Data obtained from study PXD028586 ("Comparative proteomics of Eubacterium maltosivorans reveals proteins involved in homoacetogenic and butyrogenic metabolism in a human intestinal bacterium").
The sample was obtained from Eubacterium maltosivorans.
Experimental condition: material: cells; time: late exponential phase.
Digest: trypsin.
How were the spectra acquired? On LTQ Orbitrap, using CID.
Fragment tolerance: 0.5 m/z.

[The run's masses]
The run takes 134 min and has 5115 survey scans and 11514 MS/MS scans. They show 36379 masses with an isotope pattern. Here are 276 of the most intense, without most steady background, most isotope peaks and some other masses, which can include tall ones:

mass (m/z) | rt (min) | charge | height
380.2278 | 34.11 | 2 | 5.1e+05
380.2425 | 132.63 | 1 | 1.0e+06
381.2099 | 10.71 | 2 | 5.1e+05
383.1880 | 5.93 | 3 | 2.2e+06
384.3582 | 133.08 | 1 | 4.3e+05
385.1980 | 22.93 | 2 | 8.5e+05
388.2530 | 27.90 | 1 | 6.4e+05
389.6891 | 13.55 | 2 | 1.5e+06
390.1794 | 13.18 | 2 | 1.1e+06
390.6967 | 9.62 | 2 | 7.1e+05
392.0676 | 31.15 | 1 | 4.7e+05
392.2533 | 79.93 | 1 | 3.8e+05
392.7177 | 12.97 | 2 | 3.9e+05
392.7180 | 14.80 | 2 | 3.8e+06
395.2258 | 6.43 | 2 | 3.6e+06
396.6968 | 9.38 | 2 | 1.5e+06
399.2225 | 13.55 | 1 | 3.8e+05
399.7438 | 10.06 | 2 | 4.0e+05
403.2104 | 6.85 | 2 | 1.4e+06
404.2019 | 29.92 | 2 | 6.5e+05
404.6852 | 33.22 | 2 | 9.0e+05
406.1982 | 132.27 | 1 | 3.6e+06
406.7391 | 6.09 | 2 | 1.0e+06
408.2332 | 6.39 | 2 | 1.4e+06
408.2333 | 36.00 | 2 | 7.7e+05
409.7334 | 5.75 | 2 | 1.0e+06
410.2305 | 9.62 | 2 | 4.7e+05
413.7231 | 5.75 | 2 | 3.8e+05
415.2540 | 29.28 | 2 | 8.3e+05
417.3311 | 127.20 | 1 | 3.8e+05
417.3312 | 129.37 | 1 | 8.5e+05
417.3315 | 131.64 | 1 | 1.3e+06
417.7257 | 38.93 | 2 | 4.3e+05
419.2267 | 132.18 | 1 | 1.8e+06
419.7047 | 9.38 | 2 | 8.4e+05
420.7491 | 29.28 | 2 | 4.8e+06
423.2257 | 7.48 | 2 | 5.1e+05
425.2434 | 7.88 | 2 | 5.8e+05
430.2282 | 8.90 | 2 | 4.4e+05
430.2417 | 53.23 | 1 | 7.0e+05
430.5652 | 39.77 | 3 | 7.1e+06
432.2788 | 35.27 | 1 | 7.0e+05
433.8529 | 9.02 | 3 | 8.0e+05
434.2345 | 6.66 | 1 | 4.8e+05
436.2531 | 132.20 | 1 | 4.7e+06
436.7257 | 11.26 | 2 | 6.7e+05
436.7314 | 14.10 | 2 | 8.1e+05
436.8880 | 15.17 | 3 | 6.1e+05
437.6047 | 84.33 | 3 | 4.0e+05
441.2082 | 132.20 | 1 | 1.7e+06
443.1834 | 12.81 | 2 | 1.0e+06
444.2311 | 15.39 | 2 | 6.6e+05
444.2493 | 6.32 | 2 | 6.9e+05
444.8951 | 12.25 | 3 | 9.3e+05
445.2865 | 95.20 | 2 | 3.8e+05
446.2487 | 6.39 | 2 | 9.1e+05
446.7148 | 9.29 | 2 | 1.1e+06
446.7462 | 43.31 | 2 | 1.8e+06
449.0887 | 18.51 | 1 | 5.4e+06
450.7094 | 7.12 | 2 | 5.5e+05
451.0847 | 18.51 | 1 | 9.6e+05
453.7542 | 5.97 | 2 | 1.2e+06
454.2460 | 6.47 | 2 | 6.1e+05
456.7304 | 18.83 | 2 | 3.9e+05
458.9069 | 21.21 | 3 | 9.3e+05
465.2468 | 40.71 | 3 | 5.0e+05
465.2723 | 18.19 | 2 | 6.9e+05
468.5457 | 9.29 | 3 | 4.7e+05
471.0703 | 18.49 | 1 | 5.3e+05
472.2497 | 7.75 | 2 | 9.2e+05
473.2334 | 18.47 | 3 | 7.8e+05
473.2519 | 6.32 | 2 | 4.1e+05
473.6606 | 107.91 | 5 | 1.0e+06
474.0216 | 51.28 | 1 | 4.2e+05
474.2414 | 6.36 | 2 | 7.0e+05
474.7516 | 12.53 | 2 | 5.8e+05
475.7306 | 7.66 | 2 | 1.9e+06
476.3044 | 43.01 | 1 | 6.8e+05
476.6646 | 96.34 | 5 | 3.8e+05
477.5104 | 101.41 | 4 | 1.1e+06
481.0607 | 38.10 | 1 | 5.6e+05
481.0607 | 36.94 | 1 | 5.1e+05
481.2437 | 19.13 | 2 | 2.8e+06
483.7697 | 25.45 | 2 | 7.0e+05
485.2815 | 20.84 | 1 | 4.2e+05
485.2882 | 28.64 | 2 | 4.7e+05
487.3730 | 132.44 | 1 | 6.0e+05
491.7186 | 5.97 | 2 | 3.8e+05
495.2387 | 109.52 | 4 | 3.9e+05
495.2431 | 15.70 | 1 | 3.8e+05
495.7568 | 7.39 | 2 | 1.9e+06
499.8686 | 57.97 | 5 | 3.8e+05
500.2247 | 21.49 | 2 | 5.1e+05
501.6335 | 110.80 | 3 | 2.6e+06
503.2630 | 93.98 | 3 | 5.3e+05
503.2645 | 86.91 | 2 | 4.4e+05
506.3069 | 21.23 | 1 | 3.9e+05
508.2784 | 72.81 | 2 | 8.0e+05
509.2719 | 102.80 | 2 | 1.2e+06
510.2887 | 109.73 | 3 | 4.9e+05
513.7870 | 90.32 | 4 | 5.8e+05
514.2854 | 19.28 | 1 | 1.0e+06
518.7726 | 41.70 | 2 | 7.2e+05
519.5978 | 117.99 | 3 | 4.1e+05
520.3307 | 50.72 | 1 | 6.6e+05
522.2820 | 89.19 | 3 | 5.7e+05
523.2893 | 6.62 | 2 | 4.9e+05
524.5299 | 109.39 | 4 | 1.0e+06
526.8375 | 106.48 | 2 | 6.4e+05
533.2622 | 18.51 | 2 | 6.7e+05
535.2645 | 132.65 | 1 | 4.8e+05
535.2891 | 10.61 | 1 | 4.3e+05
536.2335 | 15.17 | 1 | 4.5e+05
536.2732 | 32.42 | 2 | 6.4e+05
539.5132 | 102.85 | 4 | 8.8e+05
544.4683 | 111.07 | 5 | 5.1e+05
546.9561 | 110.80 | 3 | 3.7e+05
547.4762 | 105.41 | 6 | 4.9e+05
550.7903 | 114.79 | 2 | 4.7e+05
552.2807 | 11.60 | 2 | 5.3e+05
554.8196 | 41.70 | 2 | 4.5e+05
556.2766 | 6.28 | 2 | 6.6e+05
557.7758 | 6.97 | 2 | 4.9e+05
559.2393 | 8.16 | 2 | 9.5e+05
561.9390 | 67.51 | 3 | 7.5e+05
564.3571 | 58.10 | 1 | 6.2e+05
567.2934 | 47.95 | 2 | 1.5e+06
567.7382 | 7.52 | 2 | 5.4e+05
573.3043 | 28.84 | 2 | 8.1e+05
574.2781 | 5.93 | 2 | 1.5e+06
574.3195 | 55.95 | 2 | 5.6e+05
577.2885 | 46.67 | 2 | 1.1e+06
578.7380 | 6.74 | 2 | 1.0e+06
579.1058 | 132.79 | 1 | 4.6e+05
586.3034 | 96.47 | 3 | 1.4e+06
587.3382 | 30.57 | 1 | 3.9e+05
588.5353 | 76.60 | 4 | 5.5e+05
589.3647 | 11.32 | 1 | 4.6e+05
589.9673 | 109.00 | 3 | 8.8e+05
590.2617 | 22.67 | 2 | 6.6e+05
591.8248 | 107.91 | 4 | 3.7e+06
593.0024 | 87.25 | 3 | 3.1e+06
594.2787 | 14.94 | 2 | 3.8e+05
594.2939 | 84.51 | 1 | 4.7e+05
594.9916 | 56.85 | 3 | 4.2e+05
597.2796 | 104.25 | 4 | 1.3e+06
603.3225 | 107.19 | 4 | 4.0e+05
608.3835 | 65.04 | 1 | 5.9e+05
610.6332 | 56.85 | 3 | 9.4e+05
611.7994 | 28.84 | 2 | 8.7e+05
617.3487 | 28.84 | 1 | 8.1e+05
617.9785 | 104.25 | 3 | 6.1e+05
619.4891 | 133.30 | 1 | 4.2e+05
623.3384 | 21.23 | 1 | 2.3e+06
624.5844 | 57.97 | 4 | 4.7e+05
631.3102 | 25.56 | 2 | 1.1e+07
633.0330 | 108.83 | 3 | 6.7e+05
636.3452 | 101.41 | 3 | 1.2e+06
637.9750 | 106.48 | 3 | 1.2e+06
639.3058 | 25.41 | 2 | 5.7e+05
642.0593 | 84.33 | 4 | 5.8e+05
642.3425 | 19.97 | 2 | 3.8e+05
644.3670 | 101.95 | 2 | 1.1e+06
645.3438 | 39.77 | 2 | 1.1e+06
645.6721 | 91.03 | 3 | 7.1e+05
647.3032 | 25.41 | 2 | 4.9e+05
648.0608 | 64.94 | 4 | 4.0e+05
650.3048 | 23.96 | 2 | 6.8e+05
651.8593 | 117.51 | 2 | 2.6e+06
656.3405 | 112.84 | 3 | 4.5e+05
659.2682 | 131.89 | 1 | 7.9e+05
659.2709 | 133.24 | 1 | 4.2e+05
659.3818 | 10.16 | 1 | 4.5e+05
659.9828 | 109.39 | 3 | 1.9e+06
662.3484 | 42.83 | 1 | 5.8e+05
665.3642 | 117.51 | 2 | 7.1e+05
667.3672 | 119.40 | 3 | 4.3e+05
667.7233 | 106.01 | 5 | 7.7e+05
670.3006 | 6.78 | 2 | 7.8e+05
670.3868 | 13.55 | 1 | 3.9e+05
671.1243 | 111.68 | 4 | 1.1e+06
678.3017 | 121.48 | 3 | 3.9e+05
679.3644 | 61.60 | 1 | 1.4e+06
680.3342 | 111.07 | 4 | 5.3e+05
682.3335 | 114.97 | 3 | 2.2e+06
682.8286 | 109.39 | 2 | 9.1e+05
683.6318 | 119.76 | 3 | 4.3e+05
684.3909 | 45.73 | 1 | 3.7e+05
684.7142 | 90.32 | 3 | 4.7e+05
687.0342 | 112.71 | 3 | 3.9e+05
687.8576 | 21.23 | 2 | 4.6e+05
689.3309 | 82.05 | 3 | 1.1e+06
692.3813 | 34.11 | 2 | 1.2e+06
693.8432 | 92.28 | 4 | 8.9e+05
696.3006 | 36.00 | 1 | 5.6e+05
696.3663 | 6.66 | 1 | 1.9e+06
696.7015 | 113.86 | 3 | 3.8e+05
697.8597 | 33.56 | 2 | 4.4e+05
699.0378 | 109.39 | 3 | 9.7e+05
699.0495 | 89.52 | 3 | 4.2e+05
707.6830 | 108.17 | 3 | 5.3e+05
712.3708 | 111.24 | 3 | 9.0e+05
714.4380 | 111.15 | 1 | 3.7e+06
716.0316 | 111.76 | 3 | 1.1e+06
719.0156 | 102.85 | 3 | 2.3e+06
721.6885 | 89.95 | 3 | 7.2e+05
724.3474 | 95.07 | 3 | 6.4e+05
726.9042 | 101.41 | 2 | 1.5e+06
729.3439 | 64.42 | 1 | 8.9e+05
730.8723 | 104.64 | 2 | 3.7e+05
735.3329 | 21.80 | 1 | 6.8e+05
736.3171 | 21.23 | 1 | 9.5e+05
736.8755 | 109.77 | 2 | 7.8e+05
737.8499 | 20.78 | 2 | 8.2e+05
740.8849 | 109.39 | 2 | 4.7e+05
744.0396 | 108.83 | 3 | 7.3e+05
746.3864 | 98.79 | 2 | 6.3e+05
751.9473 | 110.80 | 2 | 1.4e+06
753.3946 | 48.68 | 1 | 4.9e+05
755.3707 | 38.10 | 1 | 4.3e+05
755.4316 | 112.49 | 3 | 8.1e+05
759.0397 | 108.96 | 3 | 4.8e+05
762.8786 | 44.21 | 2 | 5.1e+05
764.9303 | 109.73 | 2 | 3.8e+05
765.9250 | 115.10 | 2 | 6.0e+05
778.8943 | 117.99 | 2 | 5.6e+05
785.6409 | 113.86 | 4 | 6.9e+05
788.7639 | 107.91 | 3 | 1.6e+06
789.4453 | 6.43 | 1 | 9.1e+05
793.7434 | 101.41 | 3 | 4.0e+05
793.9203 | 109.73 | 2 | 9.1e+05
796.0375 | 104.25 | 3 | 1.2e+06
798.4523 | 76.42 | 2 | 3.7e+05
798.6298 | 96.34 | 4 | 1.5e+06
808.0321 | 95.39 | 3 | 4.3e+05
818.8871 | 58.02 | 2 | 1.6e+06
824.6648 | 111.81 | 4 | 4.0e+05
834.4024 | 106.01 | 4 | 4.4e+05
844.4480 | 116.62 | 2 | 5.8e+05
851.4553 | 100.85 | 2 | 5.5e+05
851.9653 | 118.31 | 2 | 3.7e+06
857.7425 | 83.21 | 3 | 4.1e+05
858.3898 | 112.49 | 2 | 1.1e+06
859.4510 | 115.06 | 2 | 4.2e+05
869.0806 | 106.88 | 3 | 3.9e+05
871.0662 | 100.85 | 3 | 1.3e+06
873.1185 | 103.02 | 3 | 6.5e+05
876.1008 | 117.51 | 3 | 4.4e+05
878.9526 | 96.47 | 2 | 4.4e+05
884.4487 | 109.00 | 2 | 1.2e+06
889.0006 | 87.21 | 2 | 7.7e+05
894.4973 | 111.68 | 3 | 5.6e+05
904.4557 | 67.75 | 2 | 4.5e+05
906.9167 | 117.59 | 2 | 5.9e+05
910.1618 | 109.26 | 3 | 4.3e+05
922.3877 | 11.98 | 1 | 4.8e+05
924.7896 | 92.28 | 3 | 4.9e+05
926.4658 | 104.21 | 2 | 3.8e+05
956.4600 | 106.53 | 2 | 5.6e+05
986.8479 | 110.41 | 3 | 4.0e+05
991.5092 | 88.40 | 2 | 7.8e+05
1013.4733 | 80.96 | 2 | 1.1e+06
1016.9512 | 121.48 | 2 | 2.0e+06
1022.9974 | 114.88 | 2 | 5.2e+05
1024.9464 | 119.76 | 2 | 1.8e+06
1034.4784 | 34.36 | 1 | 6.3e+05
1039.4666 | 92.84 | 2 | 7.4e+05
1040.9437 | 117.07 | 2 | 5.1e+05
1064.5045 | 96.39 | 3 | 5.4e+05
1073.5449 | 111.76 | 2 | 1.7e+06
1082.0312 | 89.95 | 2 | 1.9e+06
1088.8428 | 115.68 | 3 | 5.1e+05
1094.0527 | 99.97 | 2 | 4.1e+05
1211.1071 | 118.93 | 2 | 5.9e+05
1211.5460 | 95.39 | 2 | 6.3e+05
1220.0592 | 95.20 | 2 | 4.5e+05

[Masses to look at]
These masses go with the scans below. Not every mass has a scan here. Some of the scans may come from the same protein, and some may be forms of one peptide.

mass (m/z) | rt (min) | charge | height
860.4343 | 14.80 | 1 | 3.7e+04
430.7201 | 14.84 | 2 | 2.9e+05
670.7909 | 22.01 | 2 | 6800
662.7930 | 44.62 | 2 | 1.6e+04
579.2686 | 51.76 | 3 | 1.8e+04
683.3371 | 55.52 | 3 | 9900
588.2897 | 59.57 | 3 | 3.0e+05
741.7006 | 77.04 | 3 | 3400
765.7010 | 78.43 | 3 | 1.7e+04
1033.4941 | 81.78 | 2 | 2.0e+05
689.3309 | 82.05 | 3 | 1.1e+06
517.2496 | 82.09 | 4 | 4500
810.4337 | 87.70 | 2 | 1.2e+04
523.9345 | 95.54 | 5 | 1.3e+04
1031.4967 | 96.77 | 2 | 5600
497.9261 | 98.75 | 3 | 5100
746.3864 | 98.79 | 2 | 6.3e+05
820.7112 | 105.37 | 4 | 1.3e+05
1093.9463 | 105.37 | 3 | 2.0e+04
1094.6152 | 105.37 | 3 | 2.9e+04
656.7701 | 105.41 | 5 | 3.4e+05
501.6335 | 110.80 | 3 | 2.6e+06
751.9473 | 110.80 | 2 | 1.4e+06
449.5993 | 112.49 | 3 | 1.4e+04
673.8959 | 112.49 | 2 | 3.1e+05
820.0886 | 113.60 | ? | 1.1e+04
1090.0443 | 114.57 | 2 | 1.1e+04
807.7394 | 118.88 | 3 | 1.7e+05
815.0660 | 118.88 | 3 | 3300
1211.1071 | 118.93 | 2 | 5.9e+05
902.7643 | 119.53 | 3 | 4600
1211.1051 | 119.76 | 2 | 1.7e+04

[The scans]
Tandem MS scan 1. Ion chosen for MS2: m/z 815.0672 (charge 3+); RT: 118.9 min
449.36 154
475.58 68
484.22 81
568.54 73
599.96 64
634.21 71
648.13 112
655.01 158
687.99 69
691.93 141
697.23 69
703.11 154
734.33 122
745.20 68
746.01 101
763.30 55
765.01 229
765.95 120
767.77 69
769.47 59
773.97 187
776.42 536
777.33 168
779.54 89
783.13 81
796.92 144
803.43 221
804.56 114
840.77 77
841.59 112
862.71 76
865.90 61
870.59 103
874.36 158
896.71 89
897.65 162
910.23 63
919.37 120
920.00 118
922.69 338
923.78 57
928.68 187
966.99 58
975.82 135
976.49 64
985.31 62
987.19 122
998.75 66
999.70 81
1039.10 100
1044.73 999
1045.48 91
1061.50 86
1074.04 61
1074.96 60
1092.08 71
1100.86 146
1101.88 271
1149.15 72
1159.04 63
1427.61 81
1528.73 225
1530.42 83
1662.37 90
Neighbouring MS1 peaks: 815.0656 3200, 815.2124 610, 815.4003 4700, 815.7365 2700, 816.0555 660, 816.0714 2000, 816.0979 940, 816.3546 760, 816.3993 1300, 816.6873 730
Peptide matches:
#1 ELLDEYEFPGDDTPIVIGSALK with a sodium ion in place of a proton (+21.982 Da) (unlocalised) | tentative
Ions assigned: 449.36 y9(2+), 691.93 y14(2+), 745.20 b6-H2O, 763.30 b6, 765.01 b13-H2O(2+), 773.97 b13(2+), 840.77 y16(2+), 897.65 y9, 919.37 b16-H2O(2+), 922.69 y17(2+), 928.68 b16(2+), 987.19 y18(2+), 998.75 y10, 1044.73 y19(2+), 1061.50 b8, 1092.08 y20-H2O(2+), 1100.86 y20(2+), 1427.61 b12-H2O

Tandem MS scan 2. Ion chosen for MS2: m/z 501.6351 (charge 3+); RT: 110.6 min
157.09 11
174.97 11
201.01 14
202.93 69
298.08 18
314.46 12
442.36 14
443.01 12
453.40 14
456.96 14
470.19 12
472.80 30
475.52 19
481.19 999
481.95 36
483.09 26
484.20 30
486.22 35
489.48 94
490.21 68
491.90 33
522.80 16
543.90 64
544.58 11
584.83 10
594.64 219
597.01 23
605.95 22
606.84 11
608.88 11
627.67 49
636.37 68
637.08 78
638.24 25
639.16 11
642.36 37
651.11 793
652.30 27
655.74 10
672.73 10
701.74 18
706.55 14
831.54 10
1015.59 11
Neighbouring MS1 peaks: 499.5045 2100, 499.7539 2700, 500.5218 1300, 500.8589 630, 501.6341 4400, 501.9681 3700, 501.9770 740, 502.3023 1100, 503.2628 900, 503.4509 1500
Peptide matches:
#1 TTLTAAITTVLNKR | confident
Ions assigned: 202.93 b2, 472.80 y8(2+), 594.64 y11(2+), 651.11 y12(2+)

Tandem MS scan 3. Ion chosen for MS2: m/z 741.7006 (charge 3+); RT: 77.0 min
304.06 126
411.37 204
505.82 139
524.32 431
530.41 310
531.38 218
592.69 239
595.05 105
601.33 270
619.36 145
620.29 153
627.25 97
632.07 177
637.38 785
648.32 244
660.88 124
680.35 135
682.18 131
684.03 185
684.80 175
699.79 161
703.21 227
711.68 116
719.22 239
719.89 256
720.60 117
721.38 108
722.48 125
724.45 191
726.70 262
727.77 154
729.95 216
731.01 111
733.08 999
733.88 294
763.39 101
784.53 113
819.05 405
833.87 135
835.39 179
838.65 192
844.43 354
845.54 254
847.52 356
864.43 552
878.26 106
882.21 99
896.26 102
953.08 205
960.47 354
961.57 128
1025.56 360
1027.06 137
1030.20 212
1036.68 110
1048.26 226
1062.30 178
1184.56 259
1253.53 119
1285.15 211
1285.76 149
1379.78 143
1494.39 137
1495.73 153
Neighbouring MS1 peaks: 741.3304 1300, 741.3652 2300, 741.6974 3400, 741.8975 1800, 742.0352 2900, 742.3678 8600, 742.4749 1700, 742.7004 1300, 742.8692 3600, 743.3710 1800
Peptide matches:
#1 RFGTGEAVAFDN(deam)IDKAPEER | tentative
#2 RFGTGEAVAFDNIDKAPEER picked at isotope +1 | doubtful
Ions assigned for the leading candidate: 304.06 y2 or b2, 530.41 y4, 601.33 y5, 620.29 a6, 648.32 b6, 703.21 y12(2+), 719.22 b7, 838.65 b16-H2O(2+), 844.43 y7, 847.52 b16(2+), 896.26 b17(2+), 960.47 y18(2+) or b18(2+), 1036.68 b10, 1379.78 b13

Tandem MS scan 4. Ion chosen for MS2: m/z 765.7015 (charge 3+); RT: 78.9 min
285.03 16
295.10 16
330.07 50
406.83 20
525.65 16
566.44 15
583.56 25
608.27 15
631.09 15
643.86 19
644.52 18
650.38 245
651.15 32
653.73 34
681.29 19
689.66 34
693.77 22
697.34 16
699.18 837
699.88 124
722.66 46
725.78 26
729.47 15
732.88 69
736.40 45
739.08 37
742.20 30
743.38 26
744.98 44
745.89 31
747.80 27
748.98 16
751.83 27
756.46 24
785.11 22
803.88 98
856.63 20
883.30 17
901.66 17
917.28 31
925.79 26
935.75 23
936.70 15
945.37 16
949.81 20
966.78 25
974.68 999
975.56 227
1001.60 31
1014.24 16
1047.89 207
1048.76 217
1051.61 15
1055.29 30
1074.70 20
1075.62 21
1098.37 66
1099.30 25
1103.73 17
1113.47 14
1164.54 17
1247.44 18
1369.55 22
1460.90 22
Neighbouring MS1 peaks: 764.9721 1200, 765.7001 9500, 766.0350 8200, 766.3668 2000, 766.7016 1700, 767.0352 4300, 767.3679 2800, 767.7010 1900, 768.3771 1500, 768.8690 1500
Peptide matches:
#1 VTFPEDYHQEDVAGKDAVFK | confident
Ions assigned: 650.38 y17(3+), 653.73 y12(2+), 699.18 y18(3+), 722.66 y13(2+), 732.88 y19(3+), 803.88 y14(2+), 925.79 y16(2+), 974.68 y17(2+), 1001.60 b18(2+), 1047.89 y18(2+), 1098.37 y19(2+)

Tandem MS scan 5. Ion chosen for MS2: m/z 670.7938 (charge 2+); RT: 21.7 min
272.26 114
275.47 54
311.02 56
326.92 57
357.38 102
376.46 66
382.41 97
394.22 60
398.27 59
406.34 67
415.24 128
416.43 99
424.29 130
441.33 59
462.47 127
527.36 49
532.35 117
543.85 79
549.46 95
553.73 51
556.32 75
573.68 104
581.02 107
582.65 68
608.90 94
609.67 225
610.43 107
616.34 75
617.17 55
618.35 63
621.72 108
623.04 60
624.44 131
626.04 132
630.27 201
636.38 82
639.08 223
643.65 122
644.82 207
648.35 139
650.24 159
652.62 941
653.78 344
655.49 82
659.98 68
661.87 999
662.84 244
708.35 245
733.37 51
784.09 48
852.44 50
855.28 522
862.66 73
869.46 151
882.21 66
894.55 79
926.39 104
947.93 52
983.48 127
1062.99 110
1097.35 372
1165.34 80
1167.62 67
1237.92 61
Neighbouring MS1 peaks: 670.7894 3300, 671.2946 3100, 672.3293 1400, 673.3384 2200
Peptide matches:
#1 NENGAFVM(ox)DEAK | confident
Ions assigned: 398.27 b4-NH3, 415.24 b4, 462.47 y4, 549.46 y10(2+), 616.34 b6-NH3, 661.87 prec-H2O(2+), 708.35 y6, 855.28 y7, 926.39 y8, 983.48 y9, 1097.35 y10

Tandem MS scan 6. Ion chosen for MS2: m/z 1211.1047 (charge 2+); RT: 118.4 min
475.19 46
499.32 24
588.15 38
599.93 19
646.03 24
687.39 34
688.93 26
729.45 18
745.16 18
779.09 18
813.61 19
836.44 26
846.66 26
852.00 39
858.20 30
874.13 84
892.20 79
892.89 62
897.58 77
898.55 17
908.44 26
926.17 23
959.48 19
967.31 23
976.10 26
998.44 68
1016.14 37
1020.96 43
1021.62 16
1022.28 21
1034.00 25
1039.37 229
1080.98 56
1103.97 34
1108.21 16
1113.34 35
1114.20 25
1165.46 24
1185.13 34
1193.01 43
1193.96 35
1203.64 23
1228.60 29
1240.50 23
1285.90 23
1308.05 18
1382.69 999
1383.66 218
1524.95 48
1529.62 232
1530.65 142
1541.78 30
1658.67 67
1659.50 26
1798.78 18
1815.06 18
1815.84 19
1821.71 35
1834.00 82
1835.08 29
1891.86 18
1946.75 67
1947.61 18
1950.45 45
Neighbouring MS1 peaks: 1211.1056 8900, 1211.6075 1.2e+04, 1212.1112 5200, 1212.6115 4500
Peptide matches:
#1 ELLDEYEFPGDDTPIVIGSALK | confident
Ions assigned: 475.19 y5, 588.15 y6, 687.39 y7, 874.13 b7-H2O, 892.20 b7, 897.58 y9, 898.55 y9 M+1, 976.10 y18(2+), 998.44 y10, 1039.37 b8, 1113.34 y11, 1114.20 y11 M+1, 1165.46 a10, 1228.60 y12, 1382.69 y14, 1383.66 y14 M+1, 1529.62 y15, 1530.65 y15 M+1, 1658.67 y16, 1659.50 y16 M+1, 1821.71 y17, 1834.00 b16, 1835.08 b16 M+1, 1946.75 b17, 1947.61 b17 M+1

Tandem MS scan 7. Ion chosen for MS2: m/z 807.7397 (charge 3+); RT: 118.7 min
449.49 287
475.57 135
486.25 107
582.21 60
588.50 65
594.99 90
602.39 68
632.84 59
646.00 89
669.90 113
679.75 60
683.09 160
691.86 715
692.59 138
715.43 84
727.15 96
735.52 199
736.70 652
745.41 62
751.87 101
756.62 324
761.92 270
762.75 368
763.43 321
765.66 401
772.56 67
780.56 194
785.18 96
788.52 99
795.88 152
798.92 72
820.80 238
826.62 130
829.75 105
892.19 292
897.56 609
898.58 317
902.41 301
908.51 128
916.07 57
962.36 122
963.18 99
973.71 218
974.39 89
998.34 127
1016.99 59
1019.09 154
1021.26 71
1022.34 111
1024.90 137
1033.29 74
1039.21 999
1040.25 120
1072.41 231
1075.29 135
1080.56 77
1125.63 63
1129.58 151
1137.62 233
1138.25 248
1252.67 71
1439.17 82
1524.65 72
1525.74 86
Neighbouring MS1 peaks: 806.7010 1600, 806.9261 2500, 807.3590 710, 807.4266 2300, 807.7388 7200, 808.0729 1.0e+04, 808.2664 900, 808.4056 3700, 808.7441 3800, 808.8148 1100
Same neutral mass as scan 6, at another charge and at about the same time. Recurring here: that scan's b7, b8, y6, y9 and y10.
Peptide matches:
#1 ELLDEYEFPGDDTPIVIGSALK | fairly confident
Ions assigned: 449.49 y9(2+), 582.21 b5-H2O, 588.50 y6, 691.86 y14(2+), 745.41 b6-H2O, 762.75 b13(2+), 765.66 y15(2+), 829.75 y16(2+), 892.19 b7, 897.56 y9, 898.58 y9 M+1, 902.41 y17-H2O(2+), 908.51 b16-H2O(2+), 974.39 b17(2+), 998.34 y10, 1021.26 b8-H2O, 1033.29 y19(2+), 1039.21 b8, 1040.25 b8 M+1, 1072.41 b20-H2O(2+), 1524.65 b13

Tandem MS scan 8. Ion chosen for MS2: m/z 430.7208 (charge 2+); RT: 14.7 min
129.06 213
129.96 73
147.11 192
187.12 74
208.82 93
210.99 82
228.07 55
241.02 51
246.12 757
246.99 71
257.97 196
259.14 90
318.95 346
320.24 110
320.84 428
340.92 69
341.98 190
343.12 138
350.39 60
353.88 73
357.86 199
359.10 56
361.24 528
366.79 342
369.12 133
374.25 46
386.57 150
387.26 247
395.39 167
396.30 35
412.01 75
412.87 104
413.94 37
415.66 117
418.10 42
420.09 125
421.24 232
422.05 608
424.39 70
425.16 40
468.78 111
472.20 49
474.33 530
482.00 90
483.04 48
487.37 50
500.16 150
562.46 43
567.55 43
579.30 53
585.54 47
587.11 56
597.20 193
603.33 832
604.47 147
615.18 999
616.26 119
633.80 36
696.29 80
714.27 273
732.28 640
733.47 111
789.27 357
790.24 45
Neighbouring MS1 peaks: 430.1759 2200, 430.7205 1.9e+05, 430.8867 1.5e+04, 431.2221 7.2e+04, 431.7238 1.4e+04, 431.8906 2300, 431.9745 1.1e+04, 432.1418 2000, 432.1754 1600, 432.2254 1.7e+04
Peptide matches:
#1 AGEEIDVK | confident
Ions assigned: 129.06 b2, 147.11 y1, 228.07 y2-H2O, 246.12 y2, 257.97 b3, 361.24 y3, 366.79 y6(2+), 369.12 b4-H2O, 387.26 b4, 395.39 y7(2+), 422.05 prec-H2O(2+), 472.20 a5, 474.33 y4, 500.16 b5, 597.20 b6-H2O, 603.33 y5, 604.47 y5 M+1, 615.18 b6, 616.26 b6 M+1, 696.29 b7-H2O, 714.27 b7, 732.28 y6, 733.47 y6 M+1, 789.27 y7, 790.24 y7 M+1

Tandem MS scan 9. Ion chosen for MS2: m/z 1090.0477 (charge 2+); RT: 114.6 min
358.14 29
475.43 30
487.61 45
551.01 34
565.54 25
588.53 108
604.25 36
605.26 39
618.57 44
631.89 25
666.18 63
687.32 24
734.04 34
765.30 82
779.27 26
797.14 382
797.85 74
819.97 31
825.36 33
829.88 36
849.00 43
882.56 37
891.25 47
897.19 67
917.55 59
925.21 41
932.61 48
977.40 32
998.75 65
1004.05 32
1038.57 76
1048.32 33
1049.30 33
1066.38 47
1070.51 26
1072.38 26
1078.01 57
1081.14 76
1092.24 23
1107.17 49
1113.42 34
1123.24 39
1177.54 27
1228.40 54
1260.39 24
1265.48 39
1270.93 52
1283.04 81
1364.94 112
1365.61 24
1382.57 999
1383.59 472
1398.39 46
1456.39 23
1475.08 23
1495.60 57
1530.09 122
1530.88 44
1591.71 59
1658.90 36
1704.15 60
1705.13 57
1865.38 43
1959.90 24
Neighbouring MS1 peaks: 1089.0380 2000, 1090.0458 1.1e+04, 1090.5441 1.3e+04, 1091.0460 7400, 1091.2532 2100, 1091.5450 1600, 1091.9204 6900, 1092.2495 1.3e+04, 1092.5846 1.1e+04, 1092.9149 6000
Against scan 6, this peptide measures about 242.11 Da lighter. The peaks in common include scan 6's y5, y6, y7, y10, y14, y15 and y16. Shifted by that mass: scan 6's b8 to 797.14 (b6 here), b16 to 1591.71 (b14 here).
Peptide matches:
#1 LDEYEFPGDDTPIVIGSALK | confident
Ions assigned: 358.14 b3, 475.43 y5, 588.53 y6, 687.32 y7, 765.30 y15(2+), 779.27 b6-H2O, 797.14 b6, 829.88 y16(2+), 998.75 y10, 1048.32 b9-H2O, 1066.38 b9, 1081.14 prec-H2O(2+), 1364.94 y14-H2O, 1365.61 y14-NH3, 1382.57 y14, 1383.59 y14 M+1, 1530.09 y15, 1591.71 b14, 1658.90 y16

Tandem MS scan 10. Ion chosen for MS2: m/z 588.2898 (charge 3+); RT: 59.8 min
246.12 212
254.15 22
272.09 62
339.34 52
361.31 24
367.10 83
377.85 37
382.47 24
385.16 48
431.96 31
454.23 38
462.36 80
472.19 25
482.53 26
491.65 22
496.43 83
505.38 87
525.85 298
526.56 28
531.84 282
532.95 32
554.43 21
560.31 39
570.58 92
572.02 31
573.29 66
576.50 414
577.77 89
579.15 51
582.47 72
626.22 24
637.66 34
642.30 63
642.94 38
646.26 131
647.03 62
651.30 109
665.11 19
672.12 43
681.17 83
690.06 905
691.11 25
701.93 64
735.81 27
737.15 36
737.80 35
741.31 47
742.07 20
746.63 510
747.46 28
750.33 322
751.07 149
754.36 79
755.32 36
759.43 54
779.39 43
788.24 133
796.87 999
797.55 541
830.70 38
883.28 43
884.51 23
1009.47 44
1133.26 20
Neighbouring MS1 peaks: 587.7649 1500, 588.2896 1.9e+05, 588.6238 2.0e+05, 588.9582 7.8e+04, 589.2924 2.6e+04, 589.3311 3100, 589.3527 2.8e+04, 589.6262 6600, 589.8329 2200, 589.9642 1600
Peptide matches:
#1 GITISTAHVEYETDAR | confident
Ions assigned: 246.12 y2, 254.15 b3-H2O, 272.09 b3, 361.31 y3, 367.10 b4-H2O, 385.16 b4, 462.36 y4, 472.19 b5, 496.43 b10-H2O(2+), 505.38 b10(2+), 525.85 y14-H2O(3+), 531.84 y14(3+), 560.31 y9(2+), 577.77 b11-H2O(2+), 646.26 y11(2+), 651.30 b12(2+), 681.17 y12-H2O(2+) or y12-NH3(2+), 690.06 y12(2+), 701.93 b13(2+), 746.63 y13(2+), 750.33 b14-H2O(2+), 754.36 y6, 755.32 y6 M+1, 759.43 b14(2+), 788.24 y14-H2O(2+) or y14-NH3(2+), 796.87 y14(2+), 883.28 y7, 1009.47 b10

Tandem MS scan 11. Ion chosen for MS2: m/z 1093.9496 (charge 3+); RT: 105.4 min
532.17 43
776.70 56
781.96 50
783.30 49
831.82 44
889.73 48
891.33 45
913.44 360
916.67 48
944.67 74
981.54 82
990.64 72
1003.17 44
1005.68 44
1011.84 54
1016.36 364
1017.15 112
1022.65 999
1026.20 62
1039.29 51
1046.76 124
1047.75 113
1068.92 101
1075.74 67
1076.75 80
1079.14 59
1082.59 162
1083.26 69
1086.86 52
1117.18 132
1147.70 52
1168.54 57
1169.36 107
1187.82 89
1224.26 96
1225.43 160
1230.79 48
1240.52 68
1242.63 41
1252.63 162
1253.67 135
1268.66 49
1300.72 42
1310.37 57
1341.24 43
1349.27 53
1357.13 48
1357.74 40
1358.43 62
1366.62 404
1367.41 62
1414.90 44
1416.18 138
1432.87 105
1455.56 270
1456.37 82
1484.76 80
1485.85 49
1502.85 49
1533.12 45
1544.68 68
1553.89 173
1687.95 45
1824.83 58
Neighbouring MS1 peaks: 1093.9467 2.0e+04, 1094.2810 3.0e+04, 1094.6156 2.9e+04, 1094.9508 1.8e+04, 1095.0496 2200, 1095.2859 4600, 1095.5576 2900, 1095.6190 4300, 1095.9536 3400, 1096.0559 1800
Peptide matches:
#1 SKPHVNIGTIGHVDHGKTTLTAAITTVLNKR | confident
Ions assigned: 776.70 b7, 889.73 b17(2+), 913.44 y17(2+), 916.67 b9-H2O, 944.67 y8, 981.54 b19-H2O(2+), 990.64 b19(2+), 1016.36 y29-H2O(3+), 1022.65 y29(3+), 1068.92 y10-H2O, 1117.18 y21(2+), 1187.82 y11, 1224.26 y23(2+), 1225.43 b24(2+), 1252.63 y24(2+), 1366.62 y26(2+), 1416.18 y27(2+), 1502.85 y14, 1533.12 y29(2+), 1687.95 y16

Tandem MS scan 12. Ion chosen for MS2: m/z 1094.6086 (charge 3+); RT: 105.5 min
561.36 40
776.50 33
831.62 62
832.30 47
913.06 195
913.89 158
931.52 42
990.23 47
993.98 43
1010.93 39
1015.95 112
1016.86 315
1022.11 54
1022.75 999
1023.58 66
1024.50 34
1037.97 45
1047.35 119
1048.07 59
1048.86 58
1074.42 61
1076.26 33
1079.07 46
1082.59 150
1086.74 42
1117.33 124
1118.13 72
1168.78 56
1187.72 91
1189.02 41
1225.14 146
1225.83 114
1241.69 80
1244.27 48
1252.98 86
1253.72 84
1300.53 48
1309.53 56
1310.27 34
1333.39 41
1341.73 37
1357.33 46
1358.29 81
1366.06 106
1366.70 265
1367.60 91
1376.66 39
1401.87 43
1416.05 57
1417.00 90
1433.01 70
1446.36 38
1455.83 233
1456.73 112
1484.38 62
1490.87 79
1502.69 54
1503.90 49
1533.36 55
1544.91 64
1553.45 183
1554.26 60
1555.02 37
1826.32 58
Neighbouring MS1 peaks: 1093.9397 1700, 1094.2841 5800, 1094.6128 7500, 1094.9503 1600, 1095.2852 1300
Peptide matches:
#1 SKPHVNIGTIGHVDHGKTTLTAAITTVLNKR picked at isotope +2 | tentative
#2 SKPHVN(deam)IGTIGHVDHGKTTLTAAITTVLNKR picked at isotope +1 | tentative
Ions assigned for the leading candidate: 776.50 b7, 831.62 y7, 913.06 y17(2+), 1047.35 b20(2+), 1086.74 y10, 1117.33 y21(2+), 1168.78 b23(2+), 1187.72 y11, 1225.14 b24(2+), 1241.69 b12, 1252.98 y24(2+), 1309.53 y25(2+), 1357.33 y26-H2O(2+), 1366.06 y26(2+), 1401.87 y13, 1416.05 y27(2+), 1455.83 b14, 1456.73 b14 M+1, 1484.38 y28(2+), 1553.45 b30(2+)

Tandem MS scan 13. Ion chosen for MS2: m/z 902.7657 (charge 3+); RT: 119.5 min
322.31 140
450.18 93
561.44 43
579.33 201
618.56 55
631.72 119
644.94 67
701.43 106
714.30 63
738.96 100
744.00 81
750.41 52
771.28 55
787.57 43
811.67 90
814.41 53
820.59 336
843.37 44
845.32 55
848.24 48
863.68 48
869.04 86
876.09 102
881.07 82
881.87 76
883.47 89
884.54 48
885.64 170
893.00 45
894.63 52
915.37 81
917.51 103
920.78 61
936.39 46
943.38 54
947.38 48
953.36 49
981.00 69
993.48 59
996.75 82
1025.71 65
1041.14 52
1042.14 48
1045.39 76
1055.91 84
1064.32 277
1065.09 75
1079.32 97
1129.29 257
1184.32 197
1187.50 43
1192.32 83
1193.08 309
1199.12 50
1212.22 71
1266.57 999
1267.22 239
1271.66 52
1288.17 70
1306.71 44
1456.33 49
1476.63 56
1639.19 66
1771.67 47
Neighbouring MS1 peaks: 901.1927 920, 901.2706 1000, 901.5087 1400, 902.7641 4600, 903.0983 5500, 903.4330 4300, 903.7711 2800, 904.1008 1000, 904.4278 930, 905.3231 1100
Peptide matches:
#1 QLSSQGLSLNDYLGYMGSNVEQFR | fairly confident
Ions assigned: 322.31 y2, 450.18 y3, 561.44 y4-H2O, 579.33 y4, 714.30 b7, 738.96 b14(2+), 811.67 b15-H2O(2+), 820.59 b15(2+), 936.39 y8, 953.36 y16(2+), 996.75 y17(2+), 1064.32 b20(2+), 1129.29 b21(2+), 1184.32 b22-H2O(2+), 1193.08 b22(2+), 1266.57 b23(2+), 1306.71 b12, 1476.63 b14

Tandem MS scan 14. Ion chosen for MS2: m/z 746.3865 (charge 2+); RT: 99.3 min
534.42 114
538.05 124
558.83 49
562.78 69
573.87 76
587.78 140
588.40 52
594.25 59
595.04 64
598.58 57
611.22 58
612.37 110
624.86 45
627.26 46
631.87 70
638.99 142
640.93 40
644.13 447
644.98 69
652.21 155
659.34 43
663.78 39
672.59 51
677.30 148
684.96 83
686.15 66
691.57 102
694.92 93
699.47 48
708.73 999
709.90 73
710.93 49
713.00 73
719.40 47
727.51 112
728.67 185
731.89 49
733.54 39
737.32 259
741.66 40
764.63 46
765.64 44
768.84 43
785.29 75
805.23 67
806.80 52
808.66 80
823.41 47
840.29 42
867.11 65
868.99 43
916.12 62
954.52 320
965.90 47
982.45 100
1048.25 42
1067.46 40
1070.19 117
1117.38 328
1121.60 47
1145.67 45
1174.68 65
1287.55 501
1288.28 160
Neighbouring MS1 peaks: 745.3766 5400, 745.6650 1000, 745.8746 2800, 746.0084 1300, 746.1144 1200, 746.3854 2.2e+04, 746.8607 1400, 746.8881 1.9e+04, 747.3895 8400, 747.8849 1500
Peptide matches:
#1 AIADQLKDVYGLEG | confident
Ions assigned: 538.05 y5, 587.78 b11(2+), 594.25 b6-H2O, 595.04 b6-NH3, 612.37 b6, 644.13 b12(2+), 708.73 b13(2+), 737.32 prec-H2O(2+), 954.52 b9, 1117.38 b10, 1121.60 y10, 1174.68 b11, 1287.55 b12

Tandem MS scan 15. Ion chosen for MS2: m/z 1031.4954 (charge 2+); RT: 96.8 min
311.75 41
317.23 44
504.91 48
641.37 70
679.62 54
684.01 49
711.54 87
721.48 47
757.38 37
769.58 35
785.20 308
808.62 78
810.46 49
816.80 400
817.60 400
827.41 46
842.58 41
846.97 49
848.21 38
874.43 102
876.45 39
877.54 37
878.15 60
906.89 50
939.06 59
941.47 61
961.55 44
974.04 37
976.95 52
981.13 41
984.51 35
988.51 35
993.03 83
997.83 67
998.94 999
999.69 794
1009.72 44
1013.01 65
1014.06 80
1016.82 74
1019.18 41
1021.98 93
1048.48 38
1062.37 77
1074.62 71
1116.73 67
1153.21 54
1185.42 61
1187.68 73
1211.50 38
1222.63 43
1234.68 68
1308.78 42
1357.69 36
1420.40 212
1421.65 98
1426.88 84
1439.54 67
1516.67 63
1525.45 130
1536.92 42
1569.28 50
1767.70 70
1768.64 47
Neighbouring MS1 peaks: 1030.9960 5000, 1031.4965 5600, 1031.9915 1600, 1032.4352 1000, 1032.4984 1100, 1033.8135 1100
Peptide matches:
#1 ALEDPDGEWGDKIVELM(ox)K picked at isotope +1 | confident
Ions assigned: 641.37 b6, 816.80 y14(2+), 827.41 b8, 874.43 y15(2+), 876.45 y7, 939.06 y16(2+), 1021.98 prec-H2O(2+), 1048.48 y9, 1185.42 b11, 1234.68 y10, 1420.40 y12, 1426.88 b13, 1525.45 b14, 1767.70 b16, 1768.64 b16 M+1

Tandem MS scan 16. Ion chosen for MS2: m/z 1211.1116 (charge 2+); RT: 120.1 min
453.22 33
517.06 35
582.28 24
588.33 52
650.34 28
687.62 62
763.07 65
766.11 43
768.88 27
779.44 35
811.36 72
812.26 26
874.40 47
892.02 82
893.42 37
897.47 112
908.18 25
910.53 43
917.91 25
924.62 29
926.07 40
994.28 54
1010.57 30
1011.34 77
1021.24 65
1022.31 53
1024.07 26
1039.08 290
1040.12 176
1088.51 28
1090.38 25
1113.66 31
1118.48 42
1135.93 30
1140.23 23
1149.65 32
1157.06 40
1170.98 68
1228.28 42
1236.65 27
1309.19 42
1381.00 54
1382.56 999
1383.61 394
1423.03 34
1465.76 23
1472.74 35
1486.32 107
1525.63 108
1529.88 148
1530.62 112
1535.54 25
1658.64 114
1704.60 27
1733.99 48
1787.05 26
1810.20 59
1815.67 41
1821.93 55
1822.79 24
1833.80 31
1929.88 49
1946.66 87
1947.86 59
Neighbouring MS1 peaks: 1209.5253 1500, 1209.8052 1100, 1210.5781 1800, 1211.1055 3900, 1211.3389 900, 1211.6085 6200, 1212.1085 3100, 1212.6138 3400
The same neutral mass as scan 7, in a different charge state. Recurring here: scan 7's b7, b8, y6 and y9.
Peptide matches:
#1 ELLDEYEFPGDDTPIVIGSALK | confident
Ions assigned: 453.22 b4-H2O, 582.28 b5-H2O, 588.33 y6, 763.07 b6, 874.40 b7-H2O, 892.02 b7, 897.47 y9, 1011.34 a8, 1021.24 b8-H2O, 1022.31 b8-H2O M+1, 1039.08 b8, 1040.12 b8 M+1, 1113.66 y11, 1118.48 b9-H2O, 1382.56 y14, 1383.61 y14 M+1, 1529.88 y15, 1658.64 y16, 1815.67 b16-H2O, 1821.93 y17, 1822.79 y17 M+1, 1833.80 b16, 1946.66 b17, 1947.86 b17 M+1

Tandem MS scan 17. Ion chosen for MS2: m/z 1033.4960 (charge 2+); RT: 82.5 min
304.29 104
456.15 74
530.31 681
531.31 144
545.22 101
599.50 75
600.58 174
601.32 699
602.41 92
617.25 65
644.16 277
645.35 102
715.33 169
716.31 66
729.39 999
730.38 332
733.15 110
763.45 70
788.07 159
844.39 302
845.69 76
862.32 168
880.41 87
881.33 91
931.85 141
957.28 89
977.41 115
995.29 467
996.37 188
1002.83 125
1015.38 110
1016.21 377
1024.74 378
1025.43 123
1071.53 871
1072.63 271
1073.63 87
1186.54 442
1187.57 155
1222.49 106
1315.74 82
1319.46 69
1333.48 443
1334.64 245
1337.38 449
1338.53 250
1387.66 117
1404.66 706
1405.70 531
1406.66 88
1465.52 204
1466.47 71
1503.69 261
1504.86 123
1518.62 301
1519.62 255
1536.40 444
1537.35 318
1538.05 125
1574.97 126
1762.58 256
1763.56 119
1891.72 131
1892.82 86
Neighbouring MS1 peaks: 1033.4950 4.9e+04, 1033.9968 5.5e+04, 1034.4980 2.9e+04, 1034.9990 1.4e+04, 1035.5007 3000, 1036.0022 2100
Peptide matches:
#1 FGTGEAVAFDNIDKAPEER | confident
Ions assigned: 304.29 y2, 530.31 y4, 531.31 y4 M+1, 545.22 b6-H2O, 601.32 y5, 602.41 y5 M+1, 644.16 b7-H2O, 645.35 b7-H2O M+1, 715.33 b8-H2O, 716.31 b8-H2O M+1, 729.39 y6, 730.38 y6 M+1, 733.15 b8, 788.07 y14(2+), 844.39 y7, 862.32 b9-H2O, 880.41 b9, 931.85 y17(2+), 957.28 y8, 977.41 b10-H2O, 995.29 b10, 996.37 b10 M+1, 1024.74 prec-H2O(2+), 1071.53 y9, 1072.63 y9 M+1, 1186.54 y10, 1187.57 y10 M+1, 1222.49 b12, 1319.46 b13-H2O, 1333.48 y11, 1334.64 y11 M+1, 1337.38 b13, 1338.53 b13 M+1, 1387.66 y12-NH3, 1404.66 y12, 1405.70 y12 M+1, 1465.52 b14, 1466.47 b14 M+1, 1503.69 y13, 1504.86 y13 M+1, 1518.62 b15-H2O, 1574.97 y14, 1762.58 b17, 1763.56 b17 M+1, 1891.72 b18, 1892.82 b18 M+1

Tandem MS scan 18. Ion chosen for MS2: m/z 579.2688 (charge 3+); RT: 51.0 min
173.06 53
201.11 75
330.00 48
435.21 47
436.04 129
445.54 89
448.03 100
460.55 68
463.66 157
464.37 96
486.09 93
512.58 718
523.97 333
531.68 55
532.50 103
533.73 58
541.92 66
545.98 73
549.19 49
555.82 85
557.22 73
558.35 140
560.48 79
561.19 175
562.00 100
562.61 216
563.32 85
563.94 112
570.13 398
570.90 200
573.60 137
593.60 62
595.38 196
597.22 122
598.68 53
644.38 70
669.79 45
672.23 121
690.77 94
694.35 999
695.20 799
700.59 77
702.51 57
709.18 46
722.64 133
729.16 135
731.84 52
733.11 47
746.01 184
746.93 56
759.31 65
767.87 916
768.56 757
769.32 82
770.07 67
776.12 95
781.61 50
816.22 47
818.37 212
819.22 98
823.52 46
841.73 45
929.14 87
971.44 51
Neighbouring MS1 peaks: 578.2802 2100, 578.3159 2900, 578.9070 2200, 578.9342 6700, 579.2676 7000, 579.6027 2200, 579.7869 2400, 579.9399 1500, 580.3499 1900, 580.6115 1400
Peptide matches:
#1 VTFPEDYHQEDVAGK picked at isotope +1 | fairly confident
Ions assigned: 173.06 a2, 201.11 b2, 512.58 y13(3+), 523.97 y9(2+), 672.23 b11-H2O(2+) or b6-NH3, 694.35 y12(2+), 767.87 y13(2+), 818.37 y14(2+), 971.44 b8-H2O

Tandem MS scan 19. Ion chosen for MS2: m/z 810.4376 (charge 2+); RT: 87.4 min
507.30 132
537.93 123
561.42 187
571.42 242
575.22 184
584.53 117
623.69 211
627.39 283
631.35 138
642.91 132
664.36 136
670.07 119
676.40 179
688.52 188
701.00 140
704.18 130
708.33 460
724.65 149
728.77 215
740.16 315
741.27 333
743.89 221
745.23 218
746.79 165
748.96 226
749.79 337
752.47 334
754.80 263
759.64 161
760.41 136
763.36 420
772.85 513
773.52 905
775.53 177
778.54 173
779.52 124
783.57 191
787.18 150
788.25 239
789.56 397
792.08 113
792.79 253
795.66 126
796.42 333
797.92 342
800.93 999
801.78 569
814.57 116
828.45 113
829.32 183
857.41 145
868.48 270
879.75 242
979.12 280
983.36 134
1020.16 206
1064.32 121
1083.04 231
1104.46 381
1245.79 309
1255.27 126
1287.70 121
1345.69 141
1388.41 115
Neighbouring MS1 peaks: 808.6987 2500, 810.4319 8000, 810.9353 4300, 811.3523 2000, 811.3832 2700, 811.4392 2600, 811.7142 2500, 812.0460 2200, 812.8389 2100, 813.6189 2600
Peptide matches:
#1 KAIADQLKDVYGLEG | confident
Ions assigned: 561.42 y10(2+), 627.39 b6, 752.47 y7, 800.93 prec-H2O(2+), 868.48 b8, 1245.79 b11

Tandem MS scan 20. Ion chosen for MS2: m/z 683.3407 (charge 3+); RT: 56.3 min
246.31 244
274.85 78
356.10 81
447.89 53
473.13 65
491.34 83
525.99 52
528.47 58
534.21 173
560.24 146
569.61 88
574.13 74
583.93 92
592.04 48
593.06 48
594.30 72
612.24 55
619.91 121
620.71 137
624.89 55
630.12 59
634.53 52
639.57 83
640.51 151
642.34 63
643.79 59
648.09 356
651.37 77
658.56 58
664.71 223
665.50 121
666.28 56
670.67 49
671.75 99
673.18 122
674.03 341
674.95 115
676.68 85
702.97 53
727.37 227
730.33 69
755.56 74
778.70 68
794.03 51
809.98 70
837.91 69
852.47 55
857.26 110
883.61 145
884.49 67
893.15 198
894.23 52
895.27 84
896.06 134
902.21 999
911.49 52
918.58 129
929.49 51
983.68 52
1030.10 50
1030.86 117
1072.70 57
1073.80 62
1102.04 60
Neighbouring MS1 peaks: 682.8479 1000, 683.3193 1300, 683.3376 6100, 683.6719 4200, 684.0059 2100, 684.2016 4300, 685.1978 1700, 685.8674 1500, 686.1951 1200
Against scan 10, this peptide measures about 285.15 Da heavier. Recurring here: that scan's y2, y7 and y9(2+). Moved by the same mass, divided by the ion's charge: scan 10's b10(2+) to 648.09 (b12(2+) here), b12(2+) to 794.03 (b14(2+) here), b14(2+) to 902.21 (b16(2+) here).
Peptide matches:
#1 ERGITISTAHVEYETDAR | fairly confident
Ions assigned: 246.31 y2, 534.21 b10(2+), 560.24 y9(2+), 569.61 y15(3+), 640.51 y17(3+), 648.09 b12(2+), 794.03 b14(2+), 883.61 y7, 884.49 y7 M+1, 893.15 b16-H2O(2+), 902.21 b16(2+), 911.49 b9-H2O, 929.49 b9

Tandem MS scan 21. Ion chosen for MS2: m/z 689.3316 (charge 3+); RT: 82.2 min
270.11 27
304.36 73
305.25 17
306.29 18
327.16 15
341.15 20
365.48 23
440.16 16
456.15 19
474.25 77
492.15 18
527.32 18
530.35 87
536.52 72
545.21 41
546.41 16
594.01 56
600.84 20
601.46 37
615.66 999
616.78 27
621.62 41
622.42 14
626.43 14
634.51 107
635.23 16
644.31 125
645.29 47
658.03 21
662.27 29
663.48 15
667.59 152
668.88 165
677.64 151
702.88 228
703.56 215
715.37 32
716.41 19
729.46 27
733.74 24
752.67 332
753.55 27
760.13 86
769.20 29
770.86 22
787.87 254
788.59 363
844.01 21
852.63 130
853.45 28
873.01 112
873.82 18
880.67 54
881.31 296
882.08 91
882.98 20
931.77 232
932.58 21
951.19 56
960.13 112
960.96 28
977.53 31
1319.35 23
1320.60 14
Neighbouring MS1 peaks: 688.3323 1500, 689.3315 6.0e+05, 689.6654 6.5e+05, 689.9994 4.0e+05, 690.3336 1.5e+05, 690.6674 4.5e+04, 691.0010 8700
The same neutral mass as scan 17, in a different charge state and at about the same time. Shared peaks include scan 17's b9, y2, y4, y5, y6, y14(2+) and y17(2+).
Peptide matches:
#1 FGTGEAVAFDNIDKAPEER | confident
Ions assigned: 304.36 y2, 365.48 y6(2+), 474.25 b5-H2O, 530.35 y4, 536.52 y9(2+), 594.01 y10(2+), 601.46 y5, 615.66 y17-H2O(3+), 621.62 y17(3+), 634.51 a7 or y18-H2O(3+), 644.31 b7-H2O, 645.29 b7-H2O M+1, 662.27 b7, 667.59 y11(2+), 702.88 y12(2+), 729.46 y6, 752.67 y13(2+), 760.13 b15-H2O(2+), 769.20 b15(2+), 787.87 y14(2+), 852.63 y15(2+), 880.67 b9, 881.31 y16(2+), 931.77 y17(2+), 951.19 y18-H2O(2+), 960.13 y18(2+), 977.53 b10-H2O

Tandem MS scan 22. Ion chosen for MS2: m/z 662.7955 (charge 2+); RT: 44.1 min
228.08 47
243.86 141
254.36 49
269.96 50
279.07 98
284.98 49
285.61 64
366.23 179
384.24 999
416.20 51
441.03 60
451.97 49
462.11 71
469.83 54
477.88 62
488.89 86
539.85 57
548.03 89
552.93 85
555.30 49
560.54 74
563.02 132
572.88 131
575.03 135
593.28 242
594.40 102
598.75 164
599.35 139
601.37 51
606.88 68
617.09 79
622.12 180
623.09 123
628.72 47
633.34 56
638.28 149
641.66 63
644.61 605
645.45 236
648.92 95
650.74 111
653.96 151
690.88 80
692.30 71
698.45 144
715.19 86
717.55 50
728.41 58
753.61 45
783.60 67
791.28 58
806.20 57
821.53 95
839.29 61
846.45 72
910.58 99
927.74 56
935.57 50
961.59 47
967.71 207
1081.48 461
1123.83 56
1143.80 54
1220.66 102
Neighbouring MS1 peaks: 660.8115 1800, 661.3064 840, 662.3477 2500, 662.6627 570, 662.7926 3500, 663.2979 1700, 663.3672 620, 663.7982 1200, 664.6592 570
Relative to scan 5, the neutral mass is about 16.00 Da lighter. The peaks in common include that scan's y4. Shifted by that mass: scan 5's y6 to 692.30, y7 to 839.29, y8 to 910.58, y9 to 967.71, y10 to 1081.48.
Peptide matches:
#1 NENGAFVMDEAK | confident
Ions assigned: 243.86 b2, 462.11 y4, 593.28 y5, 594.40 y5 M+1, 633.34 b6, 653.96 prec-H2O(2+), 692.30 y6, 715.19 b7-NH3, 839.29 y7, 846.45 b8-NH3, 910.58 y8, 967.71 y9, 1081.48 y10

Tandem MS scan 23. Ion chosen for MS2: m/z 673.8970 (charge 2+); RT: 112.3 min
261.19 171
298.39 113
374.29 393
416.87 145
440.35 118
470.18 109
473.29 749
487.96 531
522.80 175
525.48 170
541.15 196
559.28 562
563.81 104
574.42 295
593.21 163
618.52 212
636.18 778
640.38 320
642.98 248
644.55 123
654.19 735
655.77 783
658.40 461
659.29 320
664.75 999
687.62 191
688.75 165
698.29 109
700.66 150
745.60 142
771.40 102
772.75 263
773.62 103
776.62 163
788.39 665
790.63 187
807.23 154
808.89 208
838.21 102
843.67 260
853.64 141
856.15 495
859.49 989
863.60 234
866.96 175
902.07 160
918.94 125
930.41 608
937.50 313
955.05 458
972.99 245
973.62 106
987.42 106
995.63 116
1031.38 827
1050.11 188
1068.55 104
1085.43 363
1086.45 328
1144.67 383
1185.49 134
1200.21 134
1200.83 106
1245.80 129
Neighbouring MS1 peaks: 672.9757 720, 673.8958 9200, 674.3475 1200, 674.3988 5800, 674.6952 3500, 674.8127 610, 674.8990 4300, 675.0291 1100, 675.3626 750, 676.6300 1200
Peptide matches:
#1 TTLTAAITTVLNK | confident
Ions assigned: 261.19 y2, 374.29 y3, 470.18 b5-H2O, 473.29 y4, 541.15 b6-H2O, 559.28 b6, 574.42 y5, 664.75 prec-H2O(2+), 771.40 y7-NH3, 788.39 y7, 859.49 y8, 930.41 y9, 973.62 b10, 1031.38 y10, 1068.55 b11-H2O, 1144.67 y11, 1200.83 b12, 1245.80 y12

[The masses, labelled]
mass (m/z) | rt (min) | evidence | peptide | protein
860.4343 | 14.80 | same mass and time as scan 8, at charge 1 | AGEEIDVK | tig
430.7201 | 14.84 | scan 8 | AGEEIDVK | tig
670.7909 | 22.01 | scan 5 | NENGAFVM(ox)DEAK | 4Fe-4S dicluster domain-containing protein (A0A4P9C427)
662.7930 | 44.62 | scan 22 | NENGAFVMDEAK | 4Fe-4S dicluster domain-containing protein (A0A4P9C427)
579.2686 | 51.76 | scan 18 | VTFPEDYHQEDVAGK picked at isotope +1 | tig
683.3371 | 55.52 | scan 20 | ERGITISTAHVEYETDAR | tuf
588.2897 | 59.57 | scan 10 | GITISTAHVEYETDAR | tuf
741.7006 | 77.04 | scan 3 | RFGTGEAVAFDN(deam)IDKAPEER (uncertain) | tuf, if the peptide is right
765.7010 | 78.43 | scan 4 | VTFPEDYHQEDVAGKDAVFK | tig
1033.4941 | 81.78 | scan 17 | FGTGEAVAFDNIDKAPEER | tuf
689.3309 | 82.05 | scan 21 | FGTGEAVAFDNIDKAPEER | tuf
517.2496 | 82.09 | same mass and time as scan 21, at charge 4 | FGTGEAVAFDNIDKAPEER | tuf
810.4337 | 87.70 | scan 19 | KAIADQLKDVYGLEG | 4Fe-4S dicluster domain-containing protein (A0A4P9C427)
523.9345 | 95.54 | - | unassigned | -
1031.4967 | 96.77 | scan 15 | ALEDPDGEWGDKIVELM(ox)K picked at isotope +1 | tuf
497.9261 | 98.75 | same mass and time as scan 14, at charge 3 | AIADQLKDVYGLEG | 4Fe-4S dicluster domain-containing protein (A0A4P9C427)
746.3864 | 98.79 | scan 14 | AIADQLKDVYGLEG | 4Fe-4S dicluster domain-containing protein (A0A4P9C427)
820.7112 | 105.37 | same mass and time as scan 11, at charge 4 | SKPHVNIGTIGHVDHGKTTLTAAITTVLNKR | tuf
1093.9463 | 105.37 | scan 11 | SKPHVNIGTIGHVDHGKTTLTAAITTVLNKR | tuf
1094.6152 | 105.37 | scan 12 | SKPHVNIGTIGHVDHGKTTLTAAITTVLNKR picked at isotope +2 (uncertain) | tuf
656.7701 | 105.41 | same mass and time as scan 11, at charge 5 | SKPHVNIGTIGHVDHGKTTLTAAITTVLNKR | tuf
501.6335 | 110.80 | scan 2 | TTLTAAITTVLNKR | tuf
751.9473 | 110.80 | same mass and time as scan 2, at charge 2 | TTLTAAITTVLNKR | tuf
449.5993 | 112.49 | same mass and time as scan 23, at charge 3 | TTLTAAITTVLNK | tuf
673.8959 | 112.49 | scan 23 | TTLTAAITTVLNK | tuf
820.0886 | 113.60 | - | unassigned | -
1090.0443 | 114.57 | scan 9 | LDEYEFPGDDTPIVIGSALK | tuf
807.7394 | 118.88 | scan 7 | ELLDEYEFPGDDTPIVIGSALK | tuf
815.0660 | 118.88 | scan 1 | ELLDEYEFPGDDTPIVIGSALK plus a sodium ion in place of a proton (+21.982 Da), site not determined (only a guess) | tuf, if the peptide is right
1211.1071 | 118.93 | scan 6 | ELLDEYEFPGDDTPIVIGSALK | tuf
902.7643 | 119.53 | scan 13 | QLSSQGLSLNDYLGYMGSNVEQFR | tig
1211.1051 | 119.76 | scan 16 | ELLDEYEFPGDDTPIVIGSALK | tuf

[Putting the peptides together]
- Scans 2, 6, 7, 9, 10, 11, 12, 15, 16, 17, 20, 21 and 23: 9 peptides of Elongation factor Tu (tuf, A0A2A5TGZ6). These scans cover residues 9-76 and 157-196 of its 397 residues. Scans 1 and 3 may belong here too.
- Scans 4, 8, 13 and 18: 4 peptides of Trigger factor (tig, A0A4P9CCH0). These scans cover residues 209-236 and 322-345 of its 428 residues.
- Scans 5, 14, 19 and 22: 3 peptides of 4Fe-4S dicluster domain-containing protein (CPZ25_002025, A0A4P9C427). These scans cover residues 73-84 and 142-156 of its 156 residues.